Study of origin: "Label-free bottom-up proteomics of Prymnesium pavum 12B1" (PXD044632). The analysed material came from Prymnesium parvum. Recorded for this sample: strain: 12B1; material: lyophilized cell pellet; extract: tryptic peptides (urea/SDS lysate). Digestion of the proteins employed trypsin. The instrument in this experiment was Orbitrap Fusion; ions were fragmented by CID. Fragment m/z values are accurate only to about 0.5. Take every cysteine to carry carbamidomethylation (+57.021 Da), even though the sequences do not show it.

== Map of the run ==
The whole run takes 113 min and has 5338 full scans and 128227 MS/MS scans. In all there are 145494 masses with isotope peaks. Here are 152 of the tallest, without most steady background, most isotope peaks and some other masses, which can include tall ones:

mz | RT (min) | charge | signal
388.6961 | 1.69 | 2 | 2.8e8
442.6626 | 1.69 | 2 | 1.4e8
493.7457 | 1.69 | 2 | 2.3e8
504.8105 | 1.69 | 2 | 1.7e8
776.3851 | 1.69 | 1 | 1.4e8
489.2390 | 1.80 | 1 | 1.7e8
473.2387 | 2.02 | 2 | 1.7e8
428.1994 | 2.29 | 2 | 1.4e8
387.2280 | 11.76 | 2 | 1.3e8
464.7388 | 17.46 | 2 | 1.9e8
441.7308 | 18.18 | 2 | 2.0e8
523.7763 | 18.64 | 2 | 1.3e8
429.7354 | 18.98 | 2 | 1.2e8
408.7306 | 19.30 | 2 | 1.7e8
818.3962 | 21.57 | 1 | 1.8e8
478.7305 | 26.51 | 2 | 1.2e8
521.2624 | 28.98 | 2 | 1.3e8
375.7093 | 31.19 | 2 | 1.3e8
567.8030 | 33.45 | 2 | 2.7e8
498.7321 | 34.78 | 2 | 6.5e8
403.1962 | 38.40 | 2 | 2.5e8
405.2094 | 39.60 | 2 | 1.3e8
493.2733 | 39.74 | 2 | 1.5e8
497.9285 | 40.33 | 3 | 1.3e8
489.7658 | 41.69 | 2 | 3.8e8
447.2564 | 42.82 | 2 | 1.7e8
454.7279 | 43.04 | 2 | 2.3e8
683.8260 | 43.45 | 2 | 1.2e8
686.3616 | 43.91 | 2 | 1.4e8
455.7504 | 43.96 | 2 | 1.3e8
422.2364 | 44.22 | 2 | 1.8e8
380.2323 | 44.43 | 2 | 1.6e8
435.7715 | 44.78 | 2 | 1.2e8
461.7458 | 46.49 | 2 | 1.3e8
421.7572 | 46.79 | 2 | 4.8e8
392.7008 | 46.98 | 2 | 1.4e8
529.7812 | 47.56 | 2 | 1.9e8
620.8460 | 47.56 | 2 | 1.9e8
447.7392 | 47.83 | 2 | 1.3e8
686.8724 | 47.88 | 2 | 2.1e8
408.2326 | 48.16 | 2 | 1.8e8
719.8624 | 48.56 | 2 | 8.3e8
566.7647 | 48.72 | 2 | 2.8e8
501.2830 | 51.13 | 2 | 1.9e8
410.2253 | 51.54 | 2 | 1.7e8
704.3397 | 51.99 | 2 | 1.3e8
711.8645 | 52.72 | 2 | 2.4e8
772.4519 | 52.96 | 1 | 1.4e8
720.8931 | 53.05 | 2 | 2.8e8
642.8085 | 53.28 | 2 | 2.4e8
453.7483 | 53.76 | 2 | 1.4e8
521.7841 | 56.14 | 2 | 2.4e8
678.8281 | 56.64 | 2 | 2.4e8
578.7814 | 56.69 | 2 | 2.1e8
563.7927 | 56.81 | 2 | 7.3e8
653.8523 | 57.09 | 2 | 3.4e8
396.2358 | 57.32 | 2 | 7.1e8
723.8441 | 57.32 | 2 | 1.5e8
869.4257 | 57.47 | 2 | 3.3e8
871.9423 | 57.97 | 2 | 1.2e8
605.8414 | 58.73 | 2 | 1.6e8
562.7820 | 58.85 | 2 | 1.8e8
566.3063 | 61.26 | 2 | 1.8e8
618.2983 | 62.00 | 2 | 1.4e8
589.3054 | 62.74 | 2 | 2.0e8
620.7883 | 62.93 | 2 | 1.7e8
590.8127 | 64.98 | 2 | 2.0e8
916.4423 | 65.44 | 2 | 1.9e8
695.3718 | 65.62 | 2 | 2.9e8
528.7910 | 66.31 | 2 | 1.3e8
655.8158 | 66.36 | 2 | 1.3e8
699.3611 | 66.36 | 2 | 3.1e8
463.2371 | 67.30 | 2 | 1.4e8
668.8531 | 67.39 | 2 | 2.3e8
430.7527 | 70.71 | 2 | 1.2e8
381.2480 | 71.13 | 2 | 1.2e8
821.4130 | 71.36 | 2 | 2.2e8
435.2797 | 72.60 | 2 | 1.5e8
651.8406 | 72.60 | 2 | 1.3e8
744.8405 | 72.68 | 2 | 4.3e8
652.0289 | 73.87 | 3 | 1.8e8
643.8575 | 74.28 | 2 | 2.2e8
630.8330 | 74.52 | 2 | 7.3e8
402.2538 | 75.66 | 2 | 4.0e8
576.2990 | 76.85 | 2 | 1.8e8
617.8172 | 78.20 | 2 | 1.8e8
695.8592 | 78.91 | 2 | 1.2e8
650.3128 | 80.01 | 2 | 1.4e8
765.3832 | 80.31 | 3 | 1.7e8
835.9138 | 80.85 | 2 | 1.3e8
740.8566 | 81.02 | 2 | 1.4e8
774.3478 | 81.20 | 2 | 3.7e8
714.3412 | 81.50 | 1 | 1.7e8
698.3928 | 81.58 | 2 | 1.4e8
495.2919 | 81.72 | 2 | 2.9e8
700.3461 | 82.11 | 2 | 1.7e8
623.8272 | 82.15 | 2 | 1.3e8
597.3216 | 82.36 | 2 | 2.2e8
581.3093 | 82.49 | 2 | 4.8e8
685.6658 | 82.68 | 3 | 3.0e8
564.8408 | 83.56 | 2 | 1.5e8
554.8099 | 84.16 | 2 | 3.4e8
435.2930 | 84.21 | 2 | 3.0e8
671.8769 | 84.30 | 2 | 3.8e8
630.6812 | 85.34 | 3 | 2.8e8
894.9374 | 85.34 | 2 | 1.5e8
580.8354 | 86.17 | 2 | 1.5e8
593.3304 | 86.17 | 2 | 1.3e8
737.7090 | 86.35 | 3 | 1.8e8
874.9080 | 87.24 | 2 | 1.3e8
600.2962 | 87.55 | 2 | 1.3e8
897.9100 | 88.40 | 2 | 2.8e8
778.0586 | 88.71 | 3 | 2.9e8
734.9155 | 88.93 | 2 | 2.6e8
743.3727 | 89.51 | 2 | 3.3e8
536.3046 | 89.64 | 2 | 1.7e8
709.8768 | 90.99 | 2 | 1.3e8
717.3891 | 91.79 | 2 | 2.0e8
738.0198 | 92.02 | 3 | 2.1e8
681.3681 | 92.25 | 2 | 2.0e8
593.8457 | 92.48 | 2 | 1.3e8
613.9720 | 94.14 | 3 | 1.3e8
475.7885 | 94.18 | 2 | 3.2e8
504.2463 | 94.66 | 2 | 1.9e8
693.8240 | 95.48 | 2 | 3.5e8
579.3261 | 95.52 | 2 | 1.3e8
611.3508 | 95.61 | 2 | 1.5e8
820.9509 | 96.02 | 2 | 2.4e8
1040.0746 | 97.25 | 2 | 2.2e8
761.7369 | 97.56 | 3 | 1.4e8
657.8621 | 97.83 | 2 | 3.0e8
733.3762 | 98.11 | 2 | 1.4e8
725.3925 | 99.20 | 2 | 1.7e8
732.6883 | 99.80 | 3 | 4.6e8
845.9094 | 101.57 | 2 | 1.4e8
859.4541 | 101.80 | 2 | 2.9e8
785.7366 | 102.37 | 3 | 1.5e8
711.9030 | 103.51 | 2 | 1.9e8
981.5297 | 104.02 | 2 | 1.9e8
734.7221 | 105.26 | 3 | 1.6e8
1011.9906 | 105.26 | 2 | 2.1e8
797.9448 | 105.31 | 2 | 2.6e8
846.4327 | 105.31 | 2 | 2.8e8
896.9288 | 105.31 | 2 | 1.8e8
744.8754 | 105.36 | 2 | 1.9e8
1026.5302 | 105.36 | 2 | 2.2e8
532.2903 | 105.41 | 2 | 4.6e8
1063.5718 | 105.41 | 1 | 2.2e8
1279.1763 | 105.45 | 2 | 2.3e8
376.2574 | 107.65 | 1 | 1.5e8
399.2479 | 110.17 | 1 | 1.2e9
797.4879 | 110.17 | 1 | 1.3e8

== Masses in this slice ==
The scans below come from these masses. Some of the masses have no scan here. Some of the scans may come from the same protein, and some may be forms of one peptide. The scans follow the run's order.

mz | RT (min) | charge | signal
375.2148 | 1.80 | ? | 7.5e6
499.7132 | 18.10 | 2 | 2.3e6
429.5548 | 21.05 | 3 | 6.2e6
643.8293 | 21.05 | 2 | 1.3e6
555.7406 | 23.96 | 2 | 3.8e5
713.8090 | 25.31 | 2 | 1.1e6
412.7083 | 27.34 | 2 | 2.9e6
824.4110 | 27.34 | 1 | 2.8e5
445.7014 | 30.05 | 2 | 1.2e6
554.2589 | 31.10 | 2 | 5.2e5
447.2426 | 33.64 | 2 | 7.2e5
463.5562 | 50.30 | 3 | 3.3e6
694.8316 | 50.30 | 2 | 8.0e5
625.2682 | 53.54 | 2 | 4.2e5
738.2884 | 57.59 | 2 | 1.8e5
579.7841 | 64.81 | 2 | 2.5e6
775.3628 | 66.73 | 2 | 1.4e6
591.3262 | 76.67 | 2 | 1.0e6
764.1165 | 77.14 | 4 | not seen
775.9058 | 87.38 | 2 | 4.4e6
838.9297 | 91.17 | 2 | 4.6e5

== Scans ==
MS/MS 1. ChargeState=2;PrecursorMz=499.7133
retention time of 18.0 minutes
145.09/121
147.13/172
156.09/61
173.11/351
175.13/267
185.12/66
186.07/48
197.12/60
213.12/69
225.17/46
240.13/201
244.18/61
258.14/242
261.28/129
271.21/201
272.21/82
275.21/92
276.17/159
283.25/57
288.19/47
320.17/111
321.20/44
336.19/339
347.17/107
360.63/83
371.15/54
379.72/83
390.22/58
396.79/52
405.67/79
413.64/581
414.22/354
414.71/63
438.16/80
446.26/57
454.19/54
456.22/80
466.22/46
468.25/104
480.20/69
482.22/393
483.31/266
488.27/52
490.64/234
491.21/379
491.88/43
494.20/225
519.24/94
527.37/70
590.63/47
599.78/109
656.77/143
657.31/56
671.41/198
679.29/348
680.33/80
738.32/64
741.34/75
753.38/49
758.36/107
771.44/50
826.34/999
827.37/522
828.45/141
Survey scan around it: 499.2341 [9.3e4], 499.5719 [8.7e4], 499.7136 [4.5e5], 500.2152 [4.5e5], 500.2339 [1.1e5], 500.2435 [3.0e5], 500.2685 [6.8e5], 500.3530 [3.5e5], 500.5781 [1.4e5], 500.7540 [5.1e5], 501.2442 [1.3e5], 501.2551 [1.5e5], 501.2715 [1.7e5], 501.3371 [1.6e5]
Assignments:
  147.13 y1
  261.28 y2
  390.22 y3
  519.24 y4
  679.29 y5
  826.34 y6
  413.64 y6^2
  173.11 b2
  320.17 b3
  480.20 b4
  738.32 b6
  244.18 y2-17
  145.09 a2
  491.21 precursor-18^2
  680.33 y5 iso1
  827.37 y6 iso1
Assignment: TAFCEENK
Match probability: 99%
Source protein: Obg-like ATPase 1 (AB1Y20_012637, A0AB34IKV2)

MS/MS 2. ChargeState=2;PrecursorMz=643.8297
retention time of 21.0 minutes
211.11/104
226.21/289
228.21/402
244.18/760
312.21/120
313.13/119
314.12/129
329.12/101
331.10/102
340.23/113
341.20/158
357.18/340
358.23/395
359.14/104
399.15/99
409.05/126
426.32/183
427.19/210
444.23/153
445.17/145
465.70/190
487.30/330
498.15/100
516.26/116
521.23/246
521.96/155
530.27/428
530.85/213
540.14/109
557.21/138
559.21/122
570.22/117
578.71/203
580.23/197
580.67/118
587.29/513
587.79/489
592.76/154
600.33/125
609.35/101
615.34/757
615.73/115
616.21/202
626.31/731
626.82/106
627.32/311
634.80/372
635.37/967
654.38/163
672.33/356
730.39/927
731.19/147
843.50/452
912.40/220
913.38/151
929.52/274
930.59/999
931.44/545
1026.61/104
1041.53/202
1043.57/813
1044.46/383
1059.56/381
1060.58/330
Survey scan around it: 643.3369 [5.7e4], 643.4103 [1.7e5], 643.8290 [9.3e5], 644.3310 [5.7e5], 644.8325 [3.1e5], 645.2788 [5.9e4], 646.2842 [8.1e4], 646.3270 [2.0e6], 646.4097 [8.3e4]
Assignments:
  244.18 y2
  358.23 y3
  487.30 y4
  615.34 y5
  730.39 y6
  843.50 y7
  930.59 y8
  1059.56 y9
  530.27 y9^2
  587.29 y10^2
  228.21 b2
  357.18 b3
  444.23 b4
  557.21 b5
  672.33 b6
  929.52 b8
  1043.57 b9
  226.21 y2-18
  341.20 y3-17
  1041.53 y9-18
  211.11 b2-17
  426.32 b4-18
  427.19 b4-17
  654.38 b6-18
  329.12 a3
  340.23 y3-18 or b3-17
  634.80 precursor-18^2
  359.14 y3 iso1
  731.19 y6 iso1
  931.44 y8 iso1
  1044.46 b9 iso1
Assignment: INESIDKENPK
Match probability: 99%
Source protein: Iron-binding zinc finger CDGSH type domain-containing protein (AB1Y20_014871, A0AB34JVG3)

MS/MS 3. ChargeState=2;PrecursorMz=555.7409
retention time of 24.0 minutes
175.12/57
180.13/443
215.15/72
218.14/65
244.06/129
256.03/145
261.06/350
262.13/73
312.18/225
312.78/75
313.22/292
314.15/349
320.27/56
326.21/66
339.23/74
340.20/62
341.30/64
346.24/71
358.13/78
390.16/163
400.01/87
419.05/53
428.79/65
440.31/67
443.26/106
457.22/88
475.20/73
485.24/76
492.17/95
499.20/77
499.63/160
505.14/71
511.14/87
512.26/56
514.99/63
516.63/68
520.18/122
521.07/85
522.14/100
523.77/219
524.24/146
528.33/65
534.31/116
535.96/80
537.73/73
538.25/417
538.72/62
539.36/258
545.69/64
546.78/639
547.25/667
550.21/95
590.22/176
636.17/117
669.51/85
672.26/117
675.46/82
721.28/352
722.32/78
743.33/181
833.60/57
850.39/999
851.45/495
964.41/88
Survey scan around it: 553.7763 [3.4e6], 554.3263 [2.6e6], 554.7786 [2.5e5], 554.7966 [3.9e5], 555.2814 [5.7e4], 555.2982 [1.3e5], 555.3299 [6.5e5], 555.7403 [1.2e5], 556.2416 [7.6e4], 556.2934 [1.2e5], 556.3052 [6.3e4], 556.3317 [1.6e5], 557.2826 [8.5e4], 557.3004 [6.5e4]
Assignments:
  218.14 y2
  346.24 y3
  475.20 y4
  590.22 y5
  721.28 y6
  850.39 y7
  499.63 y8^2
  261.06 b2
  390.16 b3
  636.17 b5
  964.41 b8
  457.22 y4-18
  244.06 b2-17
  546.78 precursor-18^2
  722.32 y6 iso1
  851.45 y7 iso1
Assignment: LM[Oxidation]EMDEQAK
Match probability: 99%
Source protein: Obg-like ATPase 1 (AB1Y20_012637, A0AB34IKV2)

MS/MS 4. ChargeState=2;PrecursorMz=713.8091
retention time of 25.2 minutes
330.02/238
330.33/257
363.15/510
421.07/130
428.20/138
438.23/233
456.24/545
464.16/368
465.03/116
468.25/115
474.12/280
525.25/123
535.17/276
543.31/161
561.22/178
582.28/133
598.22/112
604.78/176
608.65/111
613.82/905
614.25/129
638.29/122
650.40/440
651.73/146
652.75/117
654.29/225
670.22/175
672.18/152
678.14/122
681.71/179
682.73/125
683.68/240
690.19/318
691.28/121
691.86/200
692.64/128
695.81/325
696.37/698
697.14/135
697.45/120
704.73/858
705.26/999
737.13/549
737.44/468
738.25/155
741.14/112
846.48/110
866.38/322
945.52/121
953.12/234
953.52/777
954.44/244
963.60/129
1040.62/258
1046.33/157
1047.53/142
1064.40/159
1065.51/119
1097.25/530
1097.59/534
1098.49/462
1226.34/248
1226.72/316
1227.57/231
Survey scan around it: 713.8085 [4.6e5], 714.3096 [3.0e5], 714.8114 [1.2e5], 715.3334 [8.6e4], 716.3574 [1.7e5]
Assignments:
  363.15 y3
  464.16 y4
  535.17 y5
  650.40 y6
  737.13 y7
  866.38 y8
  953.52 y9
  1040.62 y10
  1097.59 y11
  1226.72 y12
  613.82 y12^2
  330.33 b3
  474.12 b5
  561.22 b6
  690.19 b7
  1064.40 b11
  456.24 b5-18
  543.31 b6-18
  672.18 b7-18
  1046.33 b11-18
  704.73 precursor-18^2
  465.03 y4 iso1
  691.28 b7 iso1
  954.44 y9 iso1
  1065.51 b11 iso1
  1098.49 y11 iso1
  1227.57 y12 iso1
Assignment: SLEGSSESDATSEK
Match probability: 99%
Source protein: Ubiquitin fusion degradation protein 1 homolog (AB1Y20_009155, A0AB34K4V5)

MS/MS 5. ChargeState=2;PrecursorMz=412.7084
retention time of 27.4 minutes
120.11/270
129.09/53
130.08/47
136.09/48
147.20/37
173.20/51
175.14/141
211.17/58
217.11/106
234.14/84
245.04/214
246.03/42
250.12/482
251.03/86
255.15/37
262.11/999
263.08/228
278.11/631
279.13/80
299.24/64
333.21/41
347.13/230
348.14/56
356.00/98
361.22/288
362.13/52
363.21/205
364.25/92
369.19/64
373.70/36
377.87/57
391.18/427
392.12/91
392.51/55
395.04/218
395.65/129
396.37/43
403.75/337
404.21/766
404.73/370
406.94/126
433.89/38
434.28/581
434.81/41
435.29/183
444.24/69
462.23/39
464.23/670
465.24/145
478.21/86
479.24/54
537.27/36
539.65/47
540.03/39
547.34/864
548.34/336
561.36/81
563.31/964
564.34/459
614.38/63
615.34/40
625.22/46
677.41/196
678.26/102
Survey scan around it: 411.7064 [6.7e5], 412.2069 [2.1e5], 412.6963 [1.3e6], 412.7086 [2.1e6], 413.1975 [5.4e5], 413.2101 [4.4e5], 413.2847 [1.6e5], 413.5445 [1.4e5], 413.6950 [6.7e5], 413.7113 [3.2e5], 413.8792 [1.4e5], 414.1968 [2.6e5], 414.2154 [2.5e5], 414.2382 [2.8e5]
Assignments:
  147.20 y1
  363.21 y3
  464.23 y4
  563.31 y5
  677.41 y6
  361.22 b3
  462.23 b4
  129.09 y1-18
  444.24 b4-18
  234.14 a2
  333.21 a3
  245.04 b2-17 or y2-17
  262.11 y2 or b2
  403.75 precursor-18^2
  362.13 b3 iso1
  465.24 y4 iso1
  564.34 y5 iso1
Assignment: FNVTTDK
Match probability: 99%
Source protein: Obg-like ATPase 1 (AB1Y20_012637, A0AB34IKV2)

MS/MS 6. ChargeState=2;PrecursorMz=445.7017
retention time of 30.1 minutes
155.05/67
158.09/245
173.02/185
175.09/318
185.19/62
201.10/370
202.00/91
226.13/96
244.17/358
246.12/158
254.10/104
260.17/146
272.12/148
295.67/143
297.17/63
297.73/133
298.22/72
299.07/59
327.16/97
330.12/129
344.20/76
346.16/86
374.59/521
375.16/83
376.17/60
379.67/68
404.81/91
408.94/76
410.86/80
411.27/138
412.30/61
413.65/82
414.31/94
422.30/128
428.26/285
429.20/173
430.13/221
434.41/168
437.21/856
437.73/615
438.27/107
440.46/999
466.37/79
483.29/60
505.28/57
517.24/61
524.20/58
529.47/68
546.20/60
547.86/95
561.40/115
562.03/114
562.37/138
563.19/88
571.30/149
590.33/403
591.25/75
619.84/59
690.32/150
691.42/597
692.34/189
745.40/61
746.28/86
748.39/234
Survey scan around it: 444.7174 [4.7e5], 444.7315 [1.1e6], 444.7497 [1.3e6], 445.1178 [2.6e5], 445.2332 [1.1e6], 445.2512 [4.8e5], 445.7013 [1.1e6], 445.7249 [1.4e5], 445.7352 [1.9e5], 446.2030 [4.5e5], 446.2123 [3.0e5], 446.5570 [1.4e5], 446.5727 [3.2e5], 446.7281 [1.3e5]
Assignments:
  175.09 y1
  246.12 y2
  375.16 y3
  561.40 y4
  690.32 y5
  201.10 b2
  330.12 b3
  158.09 y1-17
  173.02 a2
Assignment: AEEWEAR
Match probability: 95%
Source protein: Uncharacterized protein (AB1Y20_001288, A0AB34KBL9)

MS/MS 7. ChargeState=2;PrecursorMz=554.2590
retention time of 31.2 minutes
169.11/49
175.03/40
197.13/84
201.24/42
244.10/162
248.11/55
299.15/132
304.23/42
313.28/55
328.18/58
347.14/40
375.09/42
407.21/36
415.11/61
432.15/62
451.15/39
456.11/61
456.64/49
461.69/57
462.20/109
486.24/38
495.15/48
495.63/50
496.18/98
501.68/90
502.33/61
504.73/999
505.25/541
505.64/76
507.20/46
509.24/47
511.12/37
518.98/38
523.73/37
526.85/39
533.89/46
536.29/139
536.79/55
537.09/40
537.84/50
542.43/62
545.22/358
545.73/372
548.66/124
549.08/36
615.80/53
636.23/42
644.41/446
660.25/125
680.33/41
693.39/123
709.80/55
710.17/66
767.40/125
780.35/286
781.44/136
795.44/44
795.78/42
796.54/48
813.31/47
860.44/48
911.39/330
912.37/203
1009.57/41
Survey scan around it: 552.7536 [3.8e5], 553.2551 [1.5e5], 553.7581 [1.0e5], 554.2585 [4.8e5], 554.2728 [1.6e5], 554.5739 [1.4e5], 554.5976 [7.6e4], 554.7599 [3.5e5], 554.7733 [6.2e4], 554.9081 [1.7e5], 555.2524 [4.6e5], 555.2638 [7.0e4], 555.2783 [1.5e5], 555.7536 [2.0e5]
Assignments:
  248.11 y2
  507.20 y4
  636.23 y5
  693.39 y6
  780.35 y7
  911.39 y8
  504.73 y9^2
  197.13 b2
  328.18 b3
  415.11 b4
  860.44 b8
  169.11 a2
  545.73 precursor-18^2
  781.44 y7 iso1
  912.37 y8 iso1
Assignment: VPMSGEQMTK
Match probability: 99%
Source protein: Flagellar associated protein (AB1Y20_010535, A0AB34IPT2)

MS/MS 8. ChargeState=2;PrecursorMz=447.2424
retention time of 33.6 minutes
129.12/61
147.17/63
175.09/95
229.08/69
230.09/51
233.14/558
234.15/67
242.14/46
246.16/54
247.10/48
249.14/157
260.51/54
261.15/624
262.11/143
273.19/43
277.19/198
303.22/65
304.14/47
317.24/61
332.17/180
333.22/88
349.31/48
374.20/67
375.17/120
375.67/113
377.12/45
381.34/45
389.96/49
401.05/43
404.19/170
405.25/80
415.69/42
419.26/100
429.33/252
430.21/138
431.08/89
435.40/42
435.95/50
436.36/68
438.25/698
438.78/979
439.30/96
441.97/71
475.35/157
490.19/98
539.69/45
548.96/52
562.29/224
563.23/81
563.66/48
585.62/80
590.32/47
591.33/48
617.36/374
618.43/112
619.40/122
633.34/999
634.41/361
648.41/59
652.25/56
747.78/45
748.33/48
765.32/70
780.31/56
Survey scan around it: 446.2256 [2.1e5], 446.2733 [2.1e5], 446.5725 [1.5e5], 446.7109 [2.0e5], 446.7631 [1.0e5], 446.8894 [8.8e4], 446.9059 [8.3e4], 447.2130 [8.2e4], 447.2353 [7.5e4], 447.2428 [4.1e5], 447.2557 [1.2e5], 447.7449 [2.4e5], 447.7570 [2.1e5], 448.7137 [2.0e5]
Assignments:
  175.09 y1
  246.16 y2
  404.19 y4
  475.35 y5
  562.29 y6
  633.34 y7
  780.31 y8
  261.15 b2
  332.17 b3
  419.26 b4
  490.19 b5
  648.41 b7
  233.14 a2
  438.25 precursor-18^2
  563.23 y6 iso1
  634.41 y7 iso1
Assignment: LFASASAAR
Match probability: 99%
Source protein: Uncharacterized protein (AB1Y20_021191, A0AB34JJX8)

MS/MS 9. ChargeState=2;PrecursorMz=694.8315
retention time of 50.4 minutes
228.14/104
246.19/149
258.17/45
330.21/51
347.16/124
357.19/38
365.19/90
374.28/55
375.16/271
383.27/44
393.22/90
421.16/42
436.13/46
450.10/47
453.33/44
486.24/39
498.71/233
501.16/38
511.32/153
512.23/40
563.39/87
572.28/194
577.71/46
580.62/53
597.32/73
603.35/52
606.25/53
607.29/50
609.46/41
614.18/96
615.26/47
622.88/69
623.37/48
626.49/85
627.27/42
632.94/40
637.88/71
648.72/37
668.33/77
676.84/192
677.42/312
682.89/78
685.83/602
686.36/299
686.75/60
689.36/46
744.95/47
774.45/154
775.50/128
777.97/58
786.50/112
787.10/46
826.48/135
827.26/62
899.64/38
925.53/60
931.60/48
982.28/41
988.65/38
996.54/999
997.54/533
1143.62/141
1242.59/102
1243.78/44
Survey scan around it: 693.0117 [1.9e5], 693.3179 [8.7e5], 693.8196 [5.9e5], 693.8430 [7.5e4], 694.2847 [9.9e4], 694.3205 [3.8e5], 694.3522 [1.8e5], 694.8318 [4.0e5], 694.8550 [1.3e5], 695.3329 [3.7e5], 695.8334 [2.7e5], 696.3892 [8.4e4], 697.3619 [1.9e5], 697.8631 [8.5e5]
Assignments:
  383.27 y3
  511.32 y5
  626.49 y6
  786.50 y7
  899.64 y8
  996.54 y9
  498.71 y9^2
  1143.62 y10
  622.88 y11^2
  393.22 b4
  603.35 b6
  1242.59 b12
  228.14 b3-18
  375.16 b4-18
  365.19 a4
  246.19 b3 or y2
  563.39 y10-18^2 or b11-18^2
  572.28 y10^2 or b11^2
  685.83 precursor-18^2
  512.23 y5 iso1
  997.54 y9 iso1
  1243.78 b12 iso1
Assignment: SGTFPLCDGAHVK
Match probability: 99%
Source protein: Iron-binding zinc finger CDGSH type domain-containing protein (AB1Y20_014871, A0AB34JVG3)

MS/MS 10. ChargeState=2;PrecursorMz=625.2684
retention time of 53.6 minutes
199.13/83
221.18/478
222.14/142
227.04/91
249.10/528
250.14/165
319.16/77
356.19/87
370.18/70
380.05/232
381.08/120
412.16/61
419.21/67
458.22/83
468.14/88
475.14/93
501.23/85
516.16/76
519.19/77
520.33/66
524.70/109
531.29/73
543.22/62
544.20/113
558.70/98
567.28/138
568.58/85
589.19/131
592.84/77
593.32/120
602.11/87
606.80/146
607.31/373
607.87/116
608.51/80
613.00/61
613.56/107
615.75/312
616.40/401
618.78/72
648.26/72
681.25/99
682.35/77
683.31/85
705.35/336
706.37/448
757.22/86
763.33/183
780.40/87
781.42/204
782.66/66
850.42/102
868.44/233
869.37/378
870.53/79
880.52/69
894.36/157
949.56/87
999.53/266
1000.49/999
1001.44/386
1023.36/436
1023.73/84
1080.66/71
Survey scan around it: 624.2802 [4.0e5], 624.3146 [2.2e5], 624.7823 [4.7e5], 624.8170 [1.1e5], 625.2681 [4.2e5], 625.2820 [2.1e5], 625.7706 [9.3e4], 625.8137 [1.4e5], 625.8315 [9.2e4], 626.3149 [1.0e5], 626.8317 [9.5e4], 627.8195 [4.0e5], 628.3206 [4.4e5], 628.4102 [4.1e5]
Assignments:
  249.10 y2
  648.26 y6
  763.33 y7
  894.36 y8
  1023.36 y9
  356.19 b3
  501.23 b9^2
  199.13 a2
  616.40 precursor-18^2
Assignment: LLEMDADRGDD
Match probability: 99%
Source protein: Uncharacterized protein (AB1Y20_021191, A0AB34JJX8)

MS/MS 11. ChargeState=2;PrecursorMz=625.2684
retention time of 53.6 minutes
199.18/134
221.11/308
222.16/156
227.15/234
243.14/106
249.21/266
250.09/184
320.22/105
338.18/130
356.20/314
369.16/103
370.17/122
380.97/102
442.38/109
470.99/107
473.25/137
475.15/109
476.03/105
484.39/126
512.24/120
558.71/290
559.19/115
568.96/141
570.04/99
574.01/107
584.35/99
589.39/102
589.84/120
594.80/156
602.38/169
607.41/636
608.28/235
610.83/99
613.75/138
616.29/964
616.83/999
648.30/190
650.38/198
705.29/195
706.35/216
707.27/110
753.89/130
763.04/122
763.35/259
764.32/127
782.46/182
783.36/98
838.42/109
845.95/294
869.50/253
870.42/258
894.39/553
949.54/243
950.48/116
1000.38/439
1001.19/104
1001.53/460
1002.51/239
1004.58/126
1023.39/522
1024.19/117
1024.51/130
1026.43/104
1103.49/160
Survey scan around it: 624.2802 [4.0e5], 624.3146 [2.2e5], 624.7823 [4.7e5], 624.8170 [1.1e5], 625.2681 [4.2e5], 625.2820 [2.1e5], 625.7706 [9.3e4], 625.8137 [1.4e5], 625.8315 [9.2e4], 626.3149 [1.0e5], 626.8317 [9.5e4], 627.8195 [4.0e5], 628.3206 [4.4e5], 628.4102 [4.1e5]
Same precursor as scan 10 and at about the same time. The peaks in common include that scan's b3, y2, y6, y7, y8 and y9.
Assignments:
  249.21 y2
  648.30 y6
  763.35 y7
  894.39 y8
  1023.39 y9
  512.24 y9^2
  568.96 y10^2
  227.15 b2
  356.20 b3
  602.38 b5
  1001.53 b9
  338.18 b3-18
  584.35 b5-18
  199.18 a2
  616.29 precursor-18^2
  764.32 y7 iso1
  1002.51 b9 iso1
Assignment: LLEMDADRGDD
Match probability: 99%
Source protein: Uncharacterized protein (AB1Y20_021191, A0AB34JJX8)

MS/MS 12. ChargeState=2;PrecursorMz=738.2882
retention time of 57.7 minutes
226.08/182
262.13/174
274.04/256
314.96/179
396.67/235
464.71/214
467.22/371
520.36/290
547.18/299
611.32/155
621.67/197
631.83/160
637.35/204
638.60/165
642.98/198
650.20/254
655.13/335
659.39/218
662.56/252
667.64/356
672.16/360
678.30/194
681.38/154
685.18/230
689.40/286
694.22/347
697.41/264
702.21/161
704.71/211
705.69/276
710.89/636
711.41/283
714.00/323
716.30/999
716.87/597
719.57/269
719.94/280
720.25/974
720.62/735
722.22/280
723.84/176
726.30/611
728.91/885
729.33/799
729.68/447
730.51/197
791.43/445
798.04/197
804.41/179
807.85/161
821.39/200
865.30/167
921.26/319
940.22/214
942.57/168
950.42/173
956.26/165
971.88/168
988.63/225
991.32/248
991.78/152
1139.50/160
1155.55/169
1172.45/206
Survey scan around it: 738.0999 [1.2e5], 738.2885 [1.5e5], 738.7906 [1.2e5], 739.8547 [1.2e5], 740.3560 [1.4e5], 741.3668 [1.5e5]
Assignments:
  467.22 y3
  659.39 y11^2
  547.18 b6
  678.30 b7
  1172.45 b11
  991.32 b10-18
  728.91 precursor-18^2
Assignment: ASSDGEMEAMYER
Match probability: 90%
Source protein: Uncharacterized protein (AB1Y20_014371, A0AB34IFM1)

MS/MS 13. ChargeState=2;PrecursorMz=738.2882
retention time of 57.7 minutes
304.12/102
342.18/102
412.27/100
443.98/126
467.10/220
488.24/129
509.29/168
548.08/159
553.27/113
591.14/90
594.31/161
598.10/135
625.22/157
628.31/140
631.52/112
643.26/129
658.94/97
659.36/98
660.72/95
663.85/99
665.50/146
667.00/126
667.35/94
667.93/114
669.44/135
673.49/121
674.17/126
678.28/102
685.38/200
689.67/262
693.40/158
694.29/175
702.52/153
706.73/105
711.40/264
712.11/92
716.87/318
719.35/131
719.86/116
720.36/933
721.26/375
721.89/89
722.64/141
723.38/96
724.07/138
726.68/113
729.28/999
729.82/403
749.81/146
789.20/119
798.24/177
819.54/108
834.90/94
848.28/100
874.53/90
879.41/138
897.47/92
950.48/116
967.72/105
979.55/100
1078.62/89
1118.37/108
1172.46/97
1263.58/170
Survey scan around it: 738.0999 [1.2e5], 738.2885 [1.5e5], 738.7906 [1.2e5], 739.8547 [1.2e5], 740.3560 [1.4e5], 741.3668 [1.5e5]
The same precursor as scan 12 and at about the same time. The peaks in common include scan 12's b7, b11, y3 and y11^2.
Assignments:
  304.12 y2
  467.10 y3
  598.10 y4
  798.24 y6
  659.36 y11^2
  678.28 b7
  1172.46 b11
  789.20 b8-18
  729.28 precursor-18^2
Assignment: ASSDGEMEAMYER
Match probability: 99%
Source protein: Uncharacterized protein (AB1Y20_014371, A0AB34IFM1)

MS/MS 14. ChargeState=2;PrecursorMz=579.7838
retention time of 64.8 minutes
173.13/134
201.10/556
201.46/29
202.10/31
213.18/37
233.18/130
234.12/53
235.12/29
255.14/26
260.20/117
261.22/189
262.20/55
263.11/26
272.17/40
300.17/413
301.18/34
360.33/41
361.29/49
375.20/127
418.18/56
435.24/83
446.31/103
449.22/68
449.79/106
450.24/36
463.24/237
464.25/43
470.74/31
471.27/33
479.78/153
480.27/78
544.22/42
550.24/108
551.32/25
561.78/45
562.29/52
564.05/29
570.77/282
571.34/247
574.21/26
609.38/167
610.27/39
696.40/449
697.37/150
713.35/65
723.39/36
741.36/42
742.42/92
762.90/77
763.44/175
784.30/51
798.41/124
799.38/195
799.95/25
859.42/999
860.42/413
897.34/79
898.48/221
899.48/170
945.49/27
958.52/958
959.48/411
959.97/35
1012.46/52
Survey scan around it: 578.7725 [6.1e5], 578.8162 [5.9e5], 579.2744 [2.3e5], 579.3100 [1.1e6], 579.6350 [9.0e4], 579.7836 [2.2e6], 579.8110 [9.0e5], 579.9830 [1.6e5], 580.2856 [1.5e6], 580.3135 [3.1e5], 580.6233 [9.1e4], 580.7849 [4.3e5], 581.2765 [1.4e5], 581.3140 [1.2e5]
Assignments:
  260.20 y2
  375.20 y3
  446.31 y4
  609.38 y5
  696.40 y6
  859.42 y7
  958.52 y8
  479.78 y8^2
  201.10 b2
  300.17 b3
  463.24 b4
  550.24 b5
  713.35 b6
  784.30 b7
  1012.46 b9
  173.13 a2
  272.17 a3
  435.24 a4
  570.77 precursor-18^2
  464.25 b4 iso1
  551.32 b5 iso1
  610.27 y5 iso1
  697.37 y6 iso1
  860.42 y7 iso1
  959.48 y8 iso1
Assignment: AEVYSYADLK
Match probability: 99%
Source protein: Obg-like ATPase 1 (AB1Y20_012637, A0AB34IKV2)

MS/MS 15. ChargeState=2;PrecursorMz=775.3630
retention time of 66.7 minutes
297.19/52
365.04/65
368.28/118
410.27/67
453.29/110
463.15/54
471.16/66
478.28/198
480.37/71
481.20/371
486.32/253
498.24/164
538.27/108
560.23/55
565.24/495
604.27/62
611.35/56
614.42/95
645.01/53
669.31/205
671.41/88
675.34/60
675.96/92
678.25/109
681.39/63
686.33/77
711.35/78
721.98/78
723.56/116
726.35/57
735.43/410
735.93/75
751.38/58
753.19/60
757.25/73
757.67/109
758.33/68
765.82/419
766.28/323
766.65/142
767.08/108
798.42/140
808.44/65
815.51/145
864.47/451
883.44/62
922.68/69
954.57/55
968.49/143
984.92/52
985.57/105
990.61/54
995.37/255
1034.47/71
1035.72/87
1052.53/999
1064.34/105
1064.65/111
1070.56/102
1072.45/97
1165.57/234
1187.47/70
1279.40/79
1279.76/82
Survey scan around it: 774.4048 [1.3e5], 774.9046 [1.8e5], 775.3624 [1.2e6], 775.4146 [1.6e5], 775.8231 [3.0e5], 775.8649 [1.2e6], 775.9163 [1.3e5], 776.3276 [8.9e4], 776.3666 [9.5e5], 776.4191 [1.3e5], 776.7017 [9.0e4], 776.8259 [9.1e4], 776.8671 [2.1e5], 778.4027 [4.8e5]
Assignments:
  478.28 y4
  565.24 y5
  678.25 y6
  735.43 y7
  864.47 y8
  995.37 y9
  1052.53 y10
  1165.57 y11
  1279.76 y12
  675.96 y13^2
  711.35 y14^2
  686.33 b8
  815.51 b9
  985.57 b11
  1072.45 b12
  1187.47 b13
  1034.47 y10-18
  368.28 b5-17
  480.37 b6-18
  481.20 b6-17
  538.27 b7-17
  669.31 b8-17
  798.42 b9-17
  968.49 b11-17
  498.24 b6 or y9^2
  766.28 precursor-18^2
Assignment: GAAANLGMEGLSDTSR
Match probability: 99%
Source protein: HPt domain-containing protein (AB1Y20_005382, A0AB34J374)

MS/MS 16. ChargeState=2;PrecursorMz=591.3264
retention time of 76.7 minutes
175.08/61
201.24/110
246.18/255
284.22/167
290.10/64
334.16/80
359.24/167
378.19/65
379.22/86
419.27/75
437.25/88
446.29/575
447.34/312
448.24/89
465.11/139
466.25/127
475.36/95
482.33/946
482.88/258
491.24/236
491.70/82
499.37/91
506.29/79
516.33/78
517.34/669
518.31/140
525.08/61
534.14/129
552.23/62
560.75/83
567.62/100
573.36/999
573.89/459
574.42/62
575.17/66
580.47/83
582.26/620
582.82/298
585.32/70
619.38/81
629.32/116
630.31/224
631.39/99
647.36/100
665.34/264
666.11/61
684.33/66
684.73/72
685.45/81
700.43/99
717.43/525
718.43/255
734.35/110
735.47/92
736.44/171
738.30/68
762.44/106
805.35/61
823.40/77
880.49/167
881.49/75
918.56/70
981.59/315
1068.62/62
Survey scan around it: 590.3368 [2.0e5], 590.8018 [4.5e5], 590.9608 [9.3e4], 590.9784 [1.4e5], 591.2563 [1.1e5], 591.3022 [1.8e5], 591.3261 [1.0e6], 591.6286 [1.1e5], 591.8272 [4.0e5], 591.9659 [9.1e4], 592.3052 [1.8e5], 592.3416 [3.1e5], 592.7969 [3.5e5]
Assignments:
  175.08 y1
  246.18 y2
  359.24 y3
  446.29 y4
  517.34 y5
  630.31 y6
  717.43 y7
  880.49 y8
  981.59 y9
  491.24 y9^2
  1068.62 y10
  201.24 b2
  465.11 b4
  552.23 b5
  665.34 b6
  736.44 b7
  823.40 b8
  700.43 y7-17
  482.33 y9-18^2
  284.22 b3-18
  647.36 b6-18
  805.35 b8-18
  918.56 b9-18
  437.25 a4
  582.26 precursor-18^2
  518.31 y5 iso1
  631.39 y6 iso1
  718.43 y7 iso1
  881.49 y8 iso1
Assignment: LSTYSIASIAR
Match probability: 99%
Source protein: Ubiquitin fusion degradation protein 1 homolog (AB1Y20_009155, A0AB34K4V5)

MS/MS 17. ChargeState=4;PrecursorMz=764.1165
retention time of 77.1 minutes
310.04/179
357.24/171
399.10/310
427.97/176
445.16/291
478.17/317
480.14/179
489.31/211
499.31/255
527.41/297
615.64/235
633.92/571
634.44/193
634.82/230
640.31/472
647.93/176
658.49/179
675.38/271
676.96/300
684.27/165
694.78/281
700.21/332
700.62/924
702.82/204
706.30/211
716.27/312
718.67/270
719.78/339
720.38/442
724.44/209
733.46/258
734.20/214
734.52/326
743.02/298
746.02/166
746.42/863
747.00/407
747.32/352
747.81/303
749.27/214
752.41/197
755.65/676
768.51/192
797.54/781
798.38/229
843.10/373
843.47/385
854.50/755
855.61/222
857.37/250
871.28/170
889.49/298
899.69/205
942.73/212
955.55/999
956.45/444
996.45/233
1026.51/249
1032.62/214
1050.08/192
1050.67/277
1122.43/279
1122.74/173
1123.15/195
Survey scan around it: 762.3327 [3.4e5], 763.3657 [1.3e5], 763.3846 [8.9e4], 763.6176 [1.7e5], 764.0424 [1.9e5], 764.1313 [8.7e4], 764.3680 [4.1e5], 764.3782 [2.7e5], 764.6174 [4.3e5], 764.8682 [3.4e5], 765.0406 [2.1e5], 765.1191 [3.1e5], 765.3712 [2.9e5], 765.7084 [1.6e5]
Assignments:
  797.54 y7
  854.50 y8
  427.97 y8^2
  955.55 y9
  1026.51 y10
  889.49 b8
  675.38 b12^2
  676.96 b18^3
  1050.08 b19^2
  700.62 b19^3 or y6
  798.38 y7 iso1
  855.61 y8 iso1
  956.45 y9 iso1
Assignment: TIVHSDHVPAYEFTTSNQATGPGYAVYK
Match probability: 90%
Source protein: Flagellar associated protein (AB1Y20_010535, A0AB34IPT2)

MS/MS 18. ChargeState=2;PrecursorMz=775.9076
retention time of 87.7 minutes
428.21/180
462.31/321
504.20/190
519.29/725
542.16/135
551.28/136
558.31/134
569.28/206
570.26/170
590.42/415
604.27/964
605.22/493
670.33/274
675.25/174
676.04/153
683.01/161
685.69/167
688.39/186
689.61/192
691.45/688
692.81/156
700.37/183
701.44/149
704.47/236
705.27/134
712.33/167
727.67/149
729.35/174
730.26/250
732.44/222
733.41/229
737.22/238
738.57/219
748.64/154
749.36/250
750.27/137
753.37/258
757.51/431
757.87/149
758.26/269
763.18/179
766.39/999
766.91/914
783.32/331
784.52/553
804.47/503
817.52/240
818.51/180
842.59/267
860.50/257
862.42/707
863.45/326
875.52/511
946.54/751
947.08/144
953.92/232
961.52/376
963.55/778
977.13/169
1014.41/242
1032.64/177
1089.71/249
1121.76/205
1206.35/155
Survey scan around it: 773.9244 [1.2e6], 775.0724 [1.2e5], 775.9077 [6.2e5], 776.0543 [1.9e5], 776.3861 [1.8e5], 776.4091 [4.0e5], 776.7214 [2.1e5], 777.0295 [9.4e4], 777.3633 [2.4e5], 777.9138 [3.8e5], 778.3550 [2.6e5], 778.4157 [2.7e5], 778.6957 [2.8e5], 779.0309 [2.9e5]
Assignments:
  462.31 y4
  519.29 y5
  590.42 y6
  691.45 y7
  804.47 y8
  875.52 y9
  946.54 y10
  604.27 y12^2
  860.50 b8
  961.52 b9
  1032.64 b10
  1089.71 b11
  729.35 b7-18
  766.91 precursor-18^2
Assignment: TLENFAALTAGSTVR
Match probability: 99%
Source protein: Ubiquitin fusion degradation protein 1 homolog (AB1Y20_009155, A0AB34K4V5)

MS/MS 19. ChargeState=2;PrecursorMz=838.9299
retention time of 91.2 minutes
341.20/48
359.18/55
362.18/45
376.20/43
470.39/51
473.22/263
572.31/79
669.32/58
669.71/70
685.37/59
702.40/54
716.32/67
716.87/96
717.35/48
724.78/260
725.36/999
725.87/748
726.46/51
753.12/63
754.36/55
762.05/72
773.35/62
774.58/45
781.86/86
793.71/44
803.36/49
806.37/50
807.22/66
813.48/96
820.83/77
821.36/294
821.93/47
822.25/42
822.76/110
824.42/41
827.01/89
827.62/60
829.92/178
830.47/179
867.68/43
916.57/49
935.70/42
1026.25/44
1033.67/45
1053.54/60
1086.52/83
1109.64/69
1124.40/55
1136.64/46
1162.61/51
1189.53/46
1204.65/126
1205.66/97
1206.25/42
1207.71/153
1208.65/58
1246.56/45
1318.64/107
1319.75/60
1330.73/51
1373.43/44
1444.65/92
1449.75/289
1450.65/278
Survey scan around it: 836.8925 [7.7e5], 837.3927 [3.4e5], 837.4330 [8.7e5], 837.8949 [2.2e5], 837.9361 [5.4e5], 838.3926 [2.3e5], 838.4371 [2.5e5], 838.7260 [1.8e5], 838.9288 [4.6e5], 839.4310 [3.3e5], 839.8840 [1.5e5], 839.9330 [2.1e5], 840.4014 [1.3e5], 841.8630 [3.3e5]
Assignments:
  359.18 y3
  473.22 y4
  685.37 y6
  813.48 y7
  1189.53 y10
  1449.75 y12
  725.36 y12^2
  781.86 y13^2
  717.35 b6
  1204.65 b10
  1318.64 b11
  341.20 y3-18
  470.39 b4-18
  829.92 precursor-18^2
  1205.66 b10 iso1
  1319.75 b11 iso1
  1450.65 y12 iso1
Assignment: NLPYTQFQIVNPDK
Match probability: 99%
Source protein: Ubiquitin fusion degradation protein 1 homolog (AB1Y20_009155, A0AB34K4V5)

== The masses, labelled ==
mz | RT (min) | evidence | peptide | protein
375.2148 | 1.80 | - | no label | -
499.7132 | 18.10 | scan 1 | TAFCEENK | Obg-like ATPase 1 (A0AB34IKV2)
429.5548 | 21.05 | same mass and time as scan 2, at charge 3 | INESIDKENPK | Iron-binding zinc finger CDGSH type domain-containing protein (A0AB34JVG3)
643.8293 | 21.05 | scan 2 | INESIDKENPK | Iron-binding zinc finger CDGSH type domain-containing protein (A0AB34JVG3)
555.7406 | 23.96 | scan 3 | LM[Oxidation]EMDEQAK | Obg-like ATPase 1 (A0AB34IKV2)
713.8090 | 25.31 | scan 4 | SLEGSSESDATSEK | Ubiquitin fusion degradation protein 1 homolog (A0AB34K4V5)
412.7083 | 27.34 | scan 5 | FNVTTDK | Obg-like ATPase 1 (A0AB34IKV2)
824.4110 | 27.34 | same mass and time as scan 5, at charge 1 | FNVTTDK | Obg-like ATPase 1 (A0AB34IKV2)
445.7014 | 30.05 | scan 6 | AEEWEAR | Uncharacterized protein (A0AB34KBL9)
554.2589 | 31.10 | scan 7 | VPMSGEQMTK | Flagellar associated protein (A0AB34IPT2)
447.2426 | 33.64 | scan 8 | LFASASAAR | Uncharacterized protein (A0AB34JJX8)
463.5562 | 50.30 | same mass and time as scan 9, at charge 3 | SGTFPLCDGAHVK | Iron-binding zinc finger CDGSH type domain-containing protein (A0AB34JVG3)
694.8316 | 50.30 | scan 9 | SGTFPLCDGAHVK | Iron-binding zinc finger CDGSH type domain-containing protein (A0AB34JVG3)
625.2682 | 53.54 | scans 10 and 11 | LLEMDADRGDD | Uncharacterized protein (A0AB34JJX8)
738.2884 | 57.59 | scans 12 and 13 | ASSDGEMEAMYER | Uncharacterized protein (A0AB34IFM1)
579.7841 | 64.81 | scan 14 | AEVYSYADLK | Obg-like ATPase 1 (A0AB34IKV2)
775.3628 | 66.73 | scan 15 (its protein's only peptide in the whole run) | GAAANLGMEGLSDTSR | HPt domain-containing protein (A0AB34J374) (rests on one peptide)
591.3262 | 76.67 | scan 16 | LSTYSIASIAR | Ubiquitin fusion degradation protein 1 homolog (A0AB34K4V5)
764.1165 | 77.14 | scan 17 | TIVHSDHVPAYEFTTSNQATGPGYAVYK | Flagellar associated protein (A0AB34IPT2)
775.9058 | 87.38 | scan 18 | TLENFAALTAGSTVR | Ubiquitin fusion degradation protein 1 homolog (A0AB34K4V5)
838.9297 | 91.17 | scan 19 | NLPYTQFQIVNPDK | Ubiquitin fusion degradation protein 1 homolog (A0AB34K4V5)

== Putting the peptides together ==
- Scans 1, 3, 5 and 14: 4 peptides of Obg-like ATPase 1 (AB1Y20_012637, A0AB34IKV2). These scans cover residues 273-289, 347-356 and 389-395 of its 397 residues.
- Scans 2 and 9: 2 peptides of Iron-binding zinc finger CDGSH type domain-containing protein (AB1Y20_014871, A0AB34JVG3). These scans cover residues 37-47 and 70-82 of its 98 residues.
- Scans 4, 16, 18 and 19: 4 peptides of Ubiquitin fusion degradation protein 1 homolog (AB1Y20_009155, A0AB34K4V5). These scans cover residues 38-48, 78-91, 165-179 and 317-330 of its 436 residues.
- Scans 7 and 17: 2 peptides of Flagellar associated protein (AB1Y20_010535, A0AB34IPT2). These scans cover residues 81-108 and 200-209 of its 254 residues.
- Scans 8, 10 and 11: 2 peptides of Uncharacterized protein (AB1Y20_021191, A0AB34JJX8). These scans cover residues 96-104 and 334-344 of its 344 residues.